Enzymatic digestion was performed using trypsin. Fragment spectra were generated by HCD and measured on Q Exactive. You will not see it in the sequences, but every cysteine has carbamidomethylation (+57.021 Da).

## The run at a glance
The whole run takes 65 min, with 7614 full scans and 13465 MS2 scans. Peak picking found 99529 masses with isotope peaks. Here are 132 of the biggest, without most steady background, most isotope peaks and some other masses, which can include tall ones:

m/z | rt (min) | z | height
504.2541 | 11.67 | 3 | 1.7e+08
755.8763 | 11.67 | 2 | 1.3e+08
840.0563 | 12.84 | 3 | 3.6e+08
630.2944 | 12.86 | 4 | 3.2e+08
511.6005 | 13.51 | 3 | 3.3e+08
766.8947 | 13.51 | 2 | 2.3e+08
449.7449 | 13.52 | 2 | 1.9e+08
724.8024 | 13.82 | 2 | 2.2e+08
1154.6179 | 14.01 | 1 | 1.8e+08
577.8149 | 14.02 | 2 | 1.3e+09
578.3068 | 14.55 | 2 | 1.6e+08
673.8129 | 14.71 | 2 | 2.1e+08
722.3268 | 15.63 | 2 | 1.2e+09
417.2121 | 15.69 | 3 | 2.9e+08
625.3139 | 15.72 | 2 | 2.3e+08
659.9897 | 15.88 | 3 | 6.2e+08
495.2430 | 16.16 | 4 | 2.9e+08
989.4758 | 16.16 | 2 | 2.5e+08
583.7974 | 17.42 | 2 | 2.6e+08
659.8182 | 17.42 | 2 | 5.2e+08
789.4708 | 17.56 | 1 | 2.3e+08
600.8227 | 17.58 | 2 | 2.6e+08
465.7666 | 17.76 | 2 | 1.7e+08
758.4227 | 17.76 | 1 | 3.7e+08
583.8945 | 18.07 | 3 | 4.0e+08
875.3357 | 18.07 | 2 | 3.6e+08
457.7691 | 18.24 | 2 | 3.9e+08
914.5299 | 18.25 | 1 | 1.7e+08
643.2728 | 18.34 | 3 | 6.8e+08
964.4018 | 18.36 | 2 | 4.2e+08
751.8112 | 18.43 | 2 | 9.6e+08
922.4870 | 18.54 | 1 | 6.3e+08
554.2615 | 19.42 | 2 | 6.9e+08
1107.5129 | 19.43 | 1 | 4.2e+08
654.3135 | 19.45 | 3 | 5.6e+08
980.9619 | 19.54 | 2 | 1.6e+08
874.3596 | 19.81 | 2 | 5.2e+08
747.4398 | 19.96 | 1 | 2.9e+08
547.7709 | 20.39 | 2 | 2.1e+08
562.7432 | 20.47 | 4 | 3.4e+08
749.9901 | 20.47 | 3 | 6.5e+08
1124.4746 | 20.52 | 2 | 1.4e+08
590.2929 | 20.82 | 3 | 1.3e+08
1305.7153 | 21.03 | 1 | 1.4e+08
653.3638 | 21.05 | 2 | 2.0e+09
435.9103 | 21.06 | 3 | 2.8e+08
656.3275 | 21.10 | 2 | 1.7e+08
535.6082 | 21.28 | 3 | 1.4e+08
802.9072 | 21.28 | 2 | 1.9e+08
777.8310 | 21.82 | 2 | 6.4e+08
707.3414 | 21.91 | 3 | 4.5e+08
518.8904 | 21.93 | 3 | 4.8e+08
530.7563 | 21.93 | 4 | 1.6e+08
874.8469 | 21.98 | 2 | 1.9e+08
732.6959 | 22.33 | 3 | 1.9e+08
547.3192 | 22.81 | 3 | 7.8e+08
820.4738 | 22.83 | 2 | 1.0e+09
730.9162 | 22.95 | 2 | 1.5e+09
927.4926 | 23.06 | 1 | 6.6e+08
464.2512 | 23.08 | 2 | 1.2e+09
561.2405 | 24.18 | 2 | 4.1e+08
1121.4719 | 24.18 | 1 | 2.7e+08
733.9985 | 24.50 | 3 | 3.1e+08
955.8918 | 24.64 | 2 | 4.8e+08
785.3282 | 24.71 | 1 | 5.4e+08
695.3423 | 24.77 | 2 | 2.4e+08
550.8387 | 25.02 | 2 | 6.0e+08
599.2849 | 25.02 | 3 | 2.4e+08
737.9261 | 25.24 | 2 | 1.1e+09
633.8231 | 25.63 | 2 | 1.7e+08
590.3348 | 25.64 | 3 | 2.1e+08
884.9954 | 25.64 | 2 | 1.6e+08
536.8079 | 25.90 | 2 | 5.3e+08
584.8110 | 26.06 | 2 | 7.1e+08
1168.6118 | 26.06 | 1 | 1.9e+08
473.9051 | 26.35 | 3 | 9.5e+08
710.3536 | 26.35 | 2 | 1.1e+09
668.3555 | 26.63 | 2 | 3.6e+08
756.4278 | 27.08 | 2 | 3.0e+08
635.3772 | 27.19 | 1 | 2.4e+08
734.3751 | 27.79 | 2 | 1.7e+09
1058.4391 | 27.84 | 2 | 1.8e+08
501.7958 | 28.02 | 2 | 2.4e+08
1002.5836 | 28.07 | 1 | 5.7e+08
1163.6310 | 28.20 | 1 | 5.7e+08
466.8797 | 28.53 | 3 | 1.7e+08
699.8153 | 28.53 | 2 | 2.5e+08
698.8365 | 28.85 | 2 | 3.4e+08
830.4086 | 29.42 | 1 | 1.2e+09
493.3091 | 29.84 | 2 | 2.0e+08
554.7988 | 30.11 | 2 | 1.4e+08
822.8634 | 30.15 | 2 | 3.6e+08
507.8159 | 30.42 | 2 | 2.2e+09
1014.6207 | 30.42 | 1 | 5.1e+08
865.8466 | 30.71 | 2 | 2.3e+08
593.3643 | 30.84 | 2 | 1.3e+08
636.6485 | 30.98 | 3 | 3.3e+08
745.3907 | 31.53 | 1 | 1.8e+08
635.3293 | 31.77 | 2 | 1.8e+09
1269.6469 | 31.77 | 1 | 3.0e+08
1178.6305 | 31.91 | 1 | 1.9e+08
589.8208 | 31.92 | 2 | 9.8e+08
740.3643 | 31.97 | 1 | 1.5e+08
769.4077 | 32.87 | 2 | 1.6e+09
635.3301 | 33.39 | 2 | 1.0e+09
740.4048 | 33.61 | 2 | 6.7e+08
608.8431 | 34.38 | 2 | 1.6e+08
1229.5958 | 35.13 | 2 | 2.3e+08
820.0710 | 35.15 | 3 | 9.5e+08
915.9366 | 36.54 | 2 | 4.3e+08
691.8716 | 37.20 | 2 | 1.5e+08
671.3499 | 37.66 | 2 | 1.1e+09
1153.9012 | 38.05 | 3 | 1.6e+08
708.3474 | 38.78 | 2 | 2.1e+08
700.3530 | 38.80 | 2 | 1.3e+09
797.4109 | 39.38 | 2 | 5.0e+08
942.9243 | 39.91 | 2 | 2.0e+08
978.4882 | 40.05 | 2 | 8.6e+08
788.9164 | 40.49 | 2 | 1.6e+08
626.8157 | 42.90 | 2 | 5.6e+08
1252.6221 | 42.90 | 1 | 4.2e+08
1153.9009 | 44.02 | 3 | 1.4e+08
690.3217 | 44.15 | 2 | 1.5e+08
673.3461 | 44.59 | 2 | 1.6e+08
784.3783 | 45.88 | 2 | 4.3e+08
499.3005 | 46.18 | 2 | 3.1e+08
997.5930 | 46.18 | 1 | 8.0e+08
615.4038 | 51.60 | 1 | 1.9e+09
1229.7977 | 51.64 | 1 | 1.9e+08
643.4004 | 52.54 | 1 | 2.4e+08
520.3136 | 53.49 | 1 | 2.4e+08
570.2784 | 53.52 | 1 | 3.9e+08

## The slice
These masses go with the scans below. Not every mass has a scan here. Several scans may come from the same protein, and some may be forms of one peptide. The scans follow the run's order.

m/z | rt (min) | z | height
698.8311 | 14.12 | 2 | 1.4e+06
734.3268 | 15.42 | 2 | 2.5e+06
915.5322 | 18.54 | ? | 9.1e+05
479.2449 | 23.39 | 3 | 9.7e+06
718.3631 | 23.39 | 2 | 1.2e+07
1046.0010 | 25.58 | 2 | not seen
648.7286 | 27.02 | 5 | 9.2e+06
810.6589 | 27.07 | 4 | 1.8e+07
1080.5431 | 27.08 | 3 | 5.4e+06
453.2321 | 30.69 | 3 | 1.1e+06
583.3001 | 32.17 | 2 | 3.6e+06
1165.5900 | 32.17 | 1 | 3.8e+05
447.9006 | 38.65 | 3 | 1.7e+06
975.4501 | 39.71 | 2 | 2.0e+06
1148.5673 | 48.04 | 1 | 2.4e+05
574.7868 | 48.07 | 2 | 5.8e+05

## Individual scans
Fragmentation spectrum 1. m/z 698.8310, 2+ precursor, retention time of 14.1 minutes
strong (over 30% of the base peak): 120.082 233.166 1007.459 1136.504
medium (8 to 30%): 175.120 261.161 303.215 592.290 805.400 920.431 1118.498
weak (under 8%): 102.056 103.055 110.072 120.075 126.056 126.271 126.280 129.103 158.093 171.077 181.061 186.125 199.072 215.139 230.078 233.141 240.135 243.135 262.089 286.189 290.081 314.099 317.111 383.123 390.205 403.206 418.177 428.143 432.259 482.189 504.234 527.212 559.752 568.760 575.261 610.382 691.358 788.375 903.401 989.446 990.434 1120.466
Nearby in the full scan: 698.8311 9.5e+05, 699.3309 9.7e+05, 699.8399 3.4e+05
Top hit: FIESDNVCEKR
P(correct): 99%
Matched peaks:
102.056,imm. E
120.082,imm. F
158.093,y1-NH3+
175.120,y1+
215.139,internal IE-CO
230.078,internal DN
233.166,a2+
243.135,internal IE
261.161,b2+
262.089,internal CE-CO
286.189,y2-NH3+
290.081,internal CE
303.215,y2+
317.111,internal SDN
390.205,b3+
403.206,y6++
418.177,internal CEK
432.259,y3+
504.234,y8++
559.752,y9-H2O++
568.760,y9++
575.261,y4-NH3+
592.290,y4+
691.358,y5+
788.375,y6-NH3+
805.400,y6+
903.401,y7-NH3+
920.431,y7+
989.446,y8-H2O+
990.434,y8-NH3+
1007.459,y8+
1118.498,y9-H2O+
1136.504,y9+

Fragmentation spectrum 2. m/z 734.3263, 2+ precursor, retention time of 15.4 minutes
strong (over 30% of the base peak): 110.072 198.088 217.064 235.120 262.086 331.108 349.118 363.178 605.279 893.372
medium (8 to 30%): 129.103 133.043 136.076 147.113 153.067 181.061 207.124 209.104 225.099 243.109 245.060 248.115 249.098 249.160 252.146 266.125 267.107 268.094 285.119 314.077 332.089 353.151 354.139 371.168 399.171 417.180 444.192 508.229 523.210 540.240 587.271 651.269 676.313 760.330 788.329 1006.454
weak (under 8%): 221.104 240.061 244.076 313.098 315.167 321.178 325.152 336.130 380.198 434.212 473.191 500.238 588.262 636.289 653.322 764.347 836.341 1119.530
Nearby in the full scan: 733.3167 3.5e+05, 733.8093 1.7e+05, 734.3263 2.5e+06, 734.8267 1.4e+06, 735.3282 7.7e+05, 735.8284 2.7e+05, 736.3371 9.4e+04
Top hit: M[Oxidation]NSLLGCAPHQHS
P(correct): 99%
Matched peaks:
110.072,imm. H
133.043,imm. C(cam)
198.088,b2-CH4SO+
207.124,internal PH-CO
225.099,y2-H2O+
235.120,internal PH
243.109,y2+
244.076,b2-H2O+
245.060,b2-NH3+
262.086,b2+
266.125,internal HQ
285.119,b3-CH4SO+
315.167,internal NSL
331.108,b3-H2O+
332.089,b3-NH3+
349.118,b3+
354.139,y3-NH3+
363.178,internal PHQ
371.168,y3+
434.212,internal APHQ
444.192,b4-H2O+
500.238,internal PHQH
508.229,y4+
540.240,b10-H2O++
587.271,y5-H2O+
605.279,y5+
676.313,y6+
836.341,y7+
893.372,y8+
1006.454,y9+
1119.530,y10+

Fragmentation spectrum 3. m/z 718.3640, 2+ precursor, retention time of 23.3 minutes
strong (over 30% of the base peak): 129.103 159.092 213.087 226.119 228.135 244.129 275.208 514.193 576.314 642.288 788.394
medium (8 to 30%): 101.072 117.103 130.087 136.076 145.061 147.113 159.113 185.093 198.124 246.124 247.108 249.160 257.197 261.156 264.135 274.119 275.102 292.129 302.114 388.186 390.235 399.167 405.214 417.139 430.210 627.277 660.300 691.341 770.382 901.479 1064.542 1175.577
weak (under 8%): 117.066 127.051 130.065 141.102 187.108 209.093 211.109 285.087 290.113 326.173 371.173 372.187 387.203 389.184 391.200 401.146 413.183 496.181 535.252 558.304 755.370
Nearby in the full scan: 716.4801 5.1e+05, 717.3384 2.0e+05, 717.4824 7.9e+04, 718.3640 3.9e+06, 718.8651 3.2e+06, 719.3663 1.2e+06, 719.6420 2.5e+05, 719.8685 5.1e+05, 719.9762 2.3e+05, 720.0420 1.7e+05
Top hit: GSVQYLPDWDKK
P(correct): 99%
Matched peaks:
101.072,imm. Q
117.066,a2+
127.051,b2-H2O+
129.103,y1-H2O+
130.087,y1-NH3+
136.076,imm. Y
145.061,b2+
147.113,y1+
159.092,imm. W
159.113,internal SV-CO
185.093,internal PD-CO
187.108,internal SV
213.087,internal PD
226.119,b3-H2O+
228.135,internal VQ
244.129,b3+
257.197,y2-H2O+
264.135,internal QY-CO
274.119,internal DW-CO
275.208,y2+
292.129,internal QY
302.114,internal DW
326.173,internal LPD
372.187,b4+
390.235,y3+
391.200,internal VQY
399.167,internal PDW
405.214,internal QYL
417.139,internal DWD
430.210,internal WDK
514.193,internal PDWD
535.252,b5+
558.304,y4-H2O+
576.314,y4+
642.288,internal PDWDK
691.341,y5+
770.382,y6-H2O+
788.394,y6+
901.479,y7+
1064.542,y8+
1175.577,y9-NH3+

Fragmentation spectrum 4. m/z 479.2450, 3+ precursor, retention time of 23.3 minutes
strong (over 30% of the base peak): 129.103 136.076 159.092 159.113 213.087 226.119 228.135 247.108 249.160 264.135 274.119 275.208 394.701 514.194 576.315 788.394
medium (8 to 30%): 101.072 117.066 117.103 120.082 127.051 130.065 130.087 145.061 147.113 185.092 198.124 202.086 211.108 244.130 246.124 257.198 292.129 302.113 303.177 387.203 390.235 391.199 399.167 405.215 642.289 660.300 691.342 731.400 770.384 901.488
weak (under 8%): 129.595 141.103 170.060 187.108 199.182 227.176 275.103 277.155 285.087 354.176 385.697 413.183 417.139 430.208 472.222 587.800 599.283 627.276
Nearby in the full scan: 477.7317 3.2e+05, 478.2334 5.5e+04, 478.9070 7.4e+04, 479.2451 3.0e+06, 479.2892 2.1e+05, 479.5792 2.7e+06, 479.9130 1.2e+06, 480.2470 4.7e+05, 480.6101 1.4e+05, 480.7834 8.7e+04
The same neutral mass as scan 3, in a different charge state and at about the same time. The peaks in common include that scan's b3+, y1+, y2+, y3+, y4+, y5+, y6+ and y7+.
Top hit: GSVQYLPDWDKK
P(correct): 99%
Matched peaks:
101.072,imm. Q
117.066,a2+
127.051,b2-H2O+
129.103,y1-H2O+
129.595,y2-NH3++
130.087,y1-NH3+
136.076,imm. Y
145.061,b2+
147.113,y1+
159.092,imm. W
185.092,internal PD-CO
187.108,y3-NH3++
213.087,internal PD
226.119,b3-H2O+
228.135,internal VQ
244.130,b3+
249.160,internal YL-CO
257.198,y2-H2O+
264.135,internal QY-CO
274.119,internal DW-CO
275.208,y2+
277.155,internal YL
292.129,internal QY
302.113,internal DW
354.176,b4-H2O+
385.697,y6-H2O++
390.235,y3+
391.199,internal VQY
394.701,y6++
399.167,internal PDW
405.215,internal QYL
417.139,internal DWD
430.208,internal WDK
514.194,internal PDWD
576.315,y4+
587.800,y9-H2O++
642.289,internal PDWDK
691.342,y5+
770.384,y6-H2O+
788.394,y6+
901.488,y7+

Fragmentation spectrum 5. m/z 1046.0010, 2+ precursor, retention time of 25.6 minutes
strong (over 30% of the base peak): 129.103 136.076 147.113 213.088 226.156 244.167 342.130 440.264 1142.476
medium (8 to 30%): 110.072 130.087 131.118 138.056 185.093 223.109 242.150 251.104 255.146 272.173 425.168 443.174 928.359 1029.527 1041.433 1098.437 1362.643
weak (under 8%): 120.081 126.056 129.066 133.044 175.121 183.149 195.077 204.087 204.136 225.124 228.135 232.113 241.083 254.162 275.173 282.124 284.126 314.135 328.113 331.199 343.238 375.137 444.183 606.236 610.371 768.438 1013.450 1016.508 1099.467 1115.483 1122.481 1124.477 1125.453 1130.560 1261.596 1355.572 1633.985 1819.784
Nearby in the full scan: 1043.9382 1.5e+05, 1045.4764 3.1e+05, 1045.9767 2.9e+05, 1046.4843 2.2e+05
Top hit: LQEGDSVTMTCTSAGLPAPR
P(correct): 99%
Matched peaks:
133.044,imm. C(cam)
175.121,y1+
225.124,b2-NH3+
242.150,b2+
254.162,y2-H2O+
255.146,y2-NH3+
272.173,y2+
440.264,y4+
610.371,y6+
768.438,y8+
1029.527,y10+
1130.560,y11+
1261.596,y12+
1362.643,y13+
1819.784,b18+

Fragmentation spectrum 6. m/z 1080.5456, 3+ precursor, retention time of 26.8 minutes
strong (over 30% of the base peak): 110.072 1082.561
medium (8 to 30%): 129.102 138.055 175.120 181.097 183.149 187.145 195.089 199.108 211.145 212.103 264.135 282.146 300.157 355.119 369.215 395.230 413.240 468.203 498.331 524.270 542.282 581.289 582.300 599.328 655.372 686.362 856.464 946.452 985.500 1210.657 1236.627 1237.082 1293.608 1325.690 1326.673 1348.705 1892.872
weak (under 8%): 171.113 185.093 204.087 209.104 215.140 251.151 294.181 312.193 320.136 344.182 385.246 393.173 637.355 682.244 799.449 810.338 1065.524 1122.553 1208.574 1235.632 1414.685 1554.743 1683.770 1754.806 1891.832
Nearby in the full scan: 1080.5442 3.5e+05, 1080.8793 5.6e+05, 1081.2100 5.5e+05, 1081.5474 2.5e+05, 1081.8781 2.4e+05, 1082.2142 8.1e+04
Top hit: LPTTLELGHCIIHAENDDKPEGLSPNVNR
P(correct): 98%
Matched peaks:
110.072,imm. H
171.113,internal LG
175.120,y1+
181.097,internal PT-H2O
183.149,a2+
185.093,internal SP
187.145,internal TL-CO
195.089,internal GH
199.108,internal PT
209.104,internal HA
211.145,b2+
212.103,internal PN
215.140,internal TL
251.151,internal IH
282.146,internal PTT-H2O
294.181,b3-H2O+
300.157,internal PTT
312.193,b3+
344.182,internal TLE
355.119,internal GHC
385.246,a4+
395.230,b4-H2O+
413.240,b4+
468.203,internal LGHC
524.270,internal HCII
542.282,internal PTTLE
582.300,y5-NH3+
599.328,y5+
637.355,b6-H2O+
655.372,b6+
686.362,y6+
799.449,y7+
856.464,y8+
946.452,y17++
985.500,y9+
1065.524,y10-NH3+
1082.561,y10+
1122.553,b10+
1210.657,y11+
1235.632,b11+
1236.627,b11+ 13C
1325.690,y12+
1348.705,b12+
1554.743,y14+
1683.770,y15+
1754.806,y16+

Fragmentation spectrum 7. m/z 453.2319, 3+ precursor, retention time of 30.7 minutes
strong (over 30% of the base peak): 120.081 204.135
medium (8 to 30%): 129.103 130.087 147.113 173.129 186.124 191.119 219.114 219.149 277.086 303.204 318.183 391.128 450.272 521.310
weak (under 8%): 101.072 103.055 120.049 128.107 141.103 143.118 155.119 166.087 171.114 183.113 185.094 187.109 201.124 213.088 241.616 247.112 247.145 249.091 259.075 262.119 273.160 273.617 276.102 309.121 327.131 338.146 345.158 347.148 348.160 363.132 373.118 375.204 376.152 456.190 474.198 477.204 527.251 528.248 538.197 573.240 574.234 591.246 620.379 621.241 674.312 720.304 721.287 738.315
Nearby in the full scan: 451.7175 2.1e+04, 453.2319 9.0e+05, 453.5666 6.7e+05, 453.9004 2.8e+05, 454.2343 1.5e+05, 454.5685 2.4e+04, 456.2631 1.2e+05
Top hit: TVM[Oxidation]ENFVAFVGK
P(correct): 99%
Matched peaks:
120.081,imm. F
129.103,y1-H2O+
130.087,y1-NH3+
143.118,internal VA-CO
147.113,y1+
171.114,internal VA
173.129,a2+
183.113,b2-H2O+
186.124,y2-H2O+
187.109,y2-NH3+
191.119,internal AF-CO
201.124,b2+
204.135,y2+
219.114,internal AF
219.149,internal FV-CO
247.112,internal VM[Oxidation]
247.145,internal FV
249.091,internal M[Oxidation]E-CO
259.075,internal M[Oxidation]E-H2O
262.119,internal NF
277.086,internal M[Oxidation]E
303.204,y3+
318.183,internal FVA
348.160,b3+
373.118,internal M[Oxidation]EN-H2O
375.204,internal AFVG
376.152,internal VM[Oxidation]E
391.128,internal M[Oxidation]EN
450.272,y4+
477.204,b4+
521.310,y5+
527.251,b5-CH4SO+
538.197,internal M[Oxidation]ENF
573.240,b5-H2O+
591.246,b5+
620.379,y6+
674.312,b6-CH4SO+
720.304,b6-H2O+
721.287,b6-NH3+
738.315,b6+

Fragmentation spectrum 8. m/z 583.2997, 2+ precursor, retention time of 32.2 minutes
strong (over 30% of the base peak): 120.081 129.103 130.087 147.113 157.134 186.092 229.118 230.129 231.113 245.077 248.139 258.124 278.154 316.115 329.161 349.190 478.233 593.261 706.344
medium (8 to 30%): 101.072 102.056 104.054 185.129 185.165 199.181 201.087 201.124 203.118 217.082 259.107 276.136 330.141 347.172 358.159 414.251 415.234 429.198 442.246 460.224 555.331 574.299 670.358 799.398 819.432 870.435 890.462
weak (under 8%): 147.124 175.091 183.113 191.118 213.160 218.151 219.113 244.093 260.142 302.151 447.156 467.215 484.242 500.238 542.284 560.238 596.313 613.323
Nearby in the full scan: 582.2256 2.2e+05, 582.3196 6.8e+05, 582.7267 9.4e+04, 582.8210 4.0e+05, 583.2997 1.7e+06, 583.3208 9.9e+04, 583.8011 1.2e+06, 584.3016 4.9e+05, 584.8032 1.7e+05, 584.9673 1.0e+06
Top hit: QFAILDEAMK
P(correct): 99%
Matched peaks:
101.072,a1+
102.056,imm. E
104.054,imm. M
120.081,imm. F
129.103,y1-H2O+
130.087,y1-NH3+
147.113,y1+
157.134,internal AI-CO
185.129,internal AI
191.118,internal FA-CO
201.087,internal EA
201.124,internal LD-CO
217.082,internal DE-CO
219.113,internal FA
229.118,internal LD
245.077,internal DE
248.139,a2+
258.124,b2-H2O+
259.107,b2-NH3+
260.142,y2-H2O+
276.136,b2+
278.154,y2+
316.115,internal DEA
329.161,b3-H2O+
347.172,b3+
349.190,y3+
358.159,internal LDE
429.198,internal LDEA
442.246,b4-H2O+
447.156,internal DEAM
460.224,y4-H2O+
478.233,y4+
555.331,b5-H2O+
574.299,parent-H2O++
593.261,y5+
670.358,b6-H2O+
706.344,y6+
799.398,b7-H2O+
819.432,y7+
870.435,b8-H2O+
890.462,y8+

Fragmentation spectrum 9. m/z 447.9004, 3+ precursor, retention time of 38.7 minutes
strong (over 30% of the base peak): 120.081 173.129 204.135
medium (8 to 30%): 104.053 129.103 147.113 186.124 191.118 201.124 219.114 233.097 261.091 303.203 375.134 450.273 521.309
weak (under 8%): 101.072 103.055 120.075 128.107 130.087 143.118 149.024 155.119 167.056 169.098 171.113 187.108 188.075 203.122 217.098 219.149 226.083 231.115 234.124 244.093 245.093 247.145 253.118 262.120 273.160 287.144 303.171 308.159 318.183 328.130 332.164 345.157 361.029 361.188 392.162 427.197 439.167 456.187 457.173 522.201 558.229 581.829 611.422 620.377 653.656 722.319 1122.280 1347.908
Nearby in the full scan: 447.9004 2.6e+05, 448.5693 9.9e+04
Relative to scan 7, this peptide measures about 15.99 Da lighter. Recurring here: that scan's b2+, y1+, y2+, y3+, y4+, y5+ and y6+. Moved by the same mass: that scan's b3+ to 332.164, b6+ to 722.319.
Top hit: TVMENFVAFVGK
P(correct): 99%
Matched peaks:
104.053,imm. M
120.081,imm. F
129.103,y1-H2O+
130.087,y1-NH3+
143.118,internal VA-CO
147.113,y1+
171.113,internal VA
173.129,a2+
186.124,y2-H2O+
187.108,y2-NH3+
191.118,internal AF-CO
201.124,b2+
203.122,internal VM-CO
204.135,y2+
219.114,internal AF
219.149,internal FV-CO
226.083,internal EN-H2O
231.115,internal VM
233.097,internal ME-CO
234.124,internal NF-CO
244.093,internal EN
247.145,internal FV
261.091,internal ME
262.120,internal NF
303.203,y3+
318.183,internal FVA
332.164,b3+
361.188,internal NFV
375.134,internal MEN
450.273,y4+
521.309,y5+
522.201,internal MENF
558.229,b5-NH3+
620.377,y6+
722.319,b6+

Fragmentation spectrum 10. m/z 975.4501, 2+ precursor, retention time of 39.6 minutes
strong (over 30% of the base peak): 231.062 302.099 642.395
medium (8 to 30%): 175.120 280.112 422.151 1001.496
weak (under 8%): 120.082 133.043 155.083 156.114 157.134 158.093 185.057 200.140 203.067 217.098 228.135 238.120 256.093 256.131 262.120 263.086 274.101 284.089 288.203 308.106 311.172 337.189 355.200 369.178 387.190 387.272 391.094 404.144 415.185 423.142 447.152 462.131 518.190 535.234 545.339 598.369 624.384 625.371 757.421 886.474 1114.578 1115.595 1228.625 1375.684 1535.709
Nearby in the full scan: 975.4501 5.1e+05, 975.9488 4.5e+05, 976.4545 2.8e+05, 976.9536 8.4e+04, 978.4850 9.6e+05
Top hit: DDAICFNIDEDPGTVLR
P(correct): 99%
Matched peaks:
120.082,imm. F
133.043,imm. C(cam)
155.083,internal PG
158.093,y1-NH3+
175.120,y1+
200.140,internal NI-CO
203.067,a2+
228.135,internal NI
231.062,b2+
238.120,internal PGT-H2O
256.131,internal PGT
262.120,internal FN
274.101,a3+
280.112,internal CF-CO
284.089,b3-H2O+
288.203,y2+
302.099,b3+
308.106,internal CF
355.200,internal PGTV
387.190,a4+
387.272,y3+
415.185,b4+
422.151,internal CFN
535.234,internal ICFN
545.339,y5+
624.384,y6-H2O+
625.371,y6-NH3+
642.395,y6+
757.421,y7+
886.474,y8+
1001.496,y9+
1114.578,y10+
1228.625,y11+
1375.684,y12+
1535.709,y13+

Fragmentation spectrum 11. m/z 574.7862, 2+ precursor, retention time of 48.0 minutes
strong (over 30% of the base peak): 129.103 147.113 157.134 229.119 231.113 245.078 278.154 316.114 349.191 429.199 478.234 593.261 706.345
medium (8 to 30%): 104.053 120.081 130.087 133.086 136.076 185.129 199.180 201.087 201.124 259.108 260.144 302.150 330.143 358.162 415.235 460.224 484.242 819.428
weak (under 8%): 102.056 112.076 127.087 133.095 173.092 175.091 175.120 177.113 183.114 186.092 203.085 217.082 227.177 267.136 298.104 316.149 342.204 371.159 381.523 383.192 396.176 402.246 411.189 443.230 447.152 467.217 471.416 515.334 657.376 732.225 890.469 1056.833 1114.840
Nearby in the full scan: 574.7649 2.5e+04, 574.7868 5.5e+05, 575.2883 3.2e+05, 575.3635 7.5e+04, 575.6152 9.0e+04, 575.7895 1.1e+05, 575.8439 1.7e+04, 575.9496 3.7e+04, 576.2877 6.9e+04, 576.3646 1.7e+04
Relative to scan 8, this peptide measures about 17.03 Da lighter. Recurring here: that scan's y1+, y2+, y3+, y4+, y5+, y6+, y7+ and y8+. Moved by the same mass: scan 8's b2+ to 259.108, b3+ to 330.143.
Top hit: [Gln->pyro-Glu]-QFAILDEAMK
P(correct): 99%
Matched peaks:
102.056,imm. E
104.053,imm. M
120.081,imm. F
129.103,y1-H2O+
130.087,y1-NH3+
147.113,y1+
157.134,internal AI-CO
173.092,internal EA-CO
175.091,internal AM-CO
185.129,internal AI
199.180,internal IL-CO
201.087,internal EA
201.124,internal LD-CO
203.085,internal AM
217.082,internal DE-CO
227.177,internal IL
229.119,internal LD
231.113,a2+
245.078,internal DE
259.108,b2+
260.144,y2-H2O+
278.154,y2+
298.104,internal DEA-H2O
302.150,a3+
316.114,internal DEA
330.143,b3+
342.204,internal ILD
349.191,y3+
358.162,internal LDE
415.235,a4+
429.199,internal LDEA
443.230,b4+
447.152,internal DEAM
460.224,y4-H2O+
478.234,y4+
593.261,y5+
706.345,y6+
819.428,y7+
890.469,y8+

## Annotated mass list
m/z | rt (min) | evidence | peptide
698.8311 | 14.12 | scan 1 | FIESDNVCEKR
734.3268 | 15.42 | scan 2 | M[Oxidation]NSLLGCAPHQHS
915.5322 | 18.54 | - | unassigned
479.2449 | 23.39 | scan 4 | GSVQYLPDWDKK
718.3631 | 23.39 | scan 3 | GSVQYLPDWDKK
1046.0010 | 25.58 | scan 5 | LQEGDSVTMTCTSAGLPAPR
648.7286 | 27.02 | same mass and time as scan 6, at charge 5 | LPTTLELGHCIIHAENDDKPEGLSPNVNR
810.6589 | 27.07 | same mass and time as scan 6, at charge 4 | LPTTLELGHCIIHAENDDKPEGLSPNVNR
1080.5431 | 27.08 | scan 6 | LPTTLELGHCIIHAENDDKPEGLSPNVNR
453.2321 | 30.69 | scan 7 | TVM[Oxidation]ENFVAFVGK
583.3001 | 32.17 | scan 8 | QFAILDEAMK
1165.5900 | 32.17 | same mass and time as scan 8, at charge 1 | QFAILDEAMK
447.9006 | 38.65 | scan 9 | TVMENFVAFVGK
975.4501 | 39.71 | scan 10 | DDAICFNIDEDPGTVLR
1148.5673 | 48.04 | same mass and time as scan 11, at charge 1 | [Gln->pyro-Glu]-QFAILDEAMK
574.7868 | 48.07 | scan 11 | [Gln->pyro-Glu]-QFAILDEAMK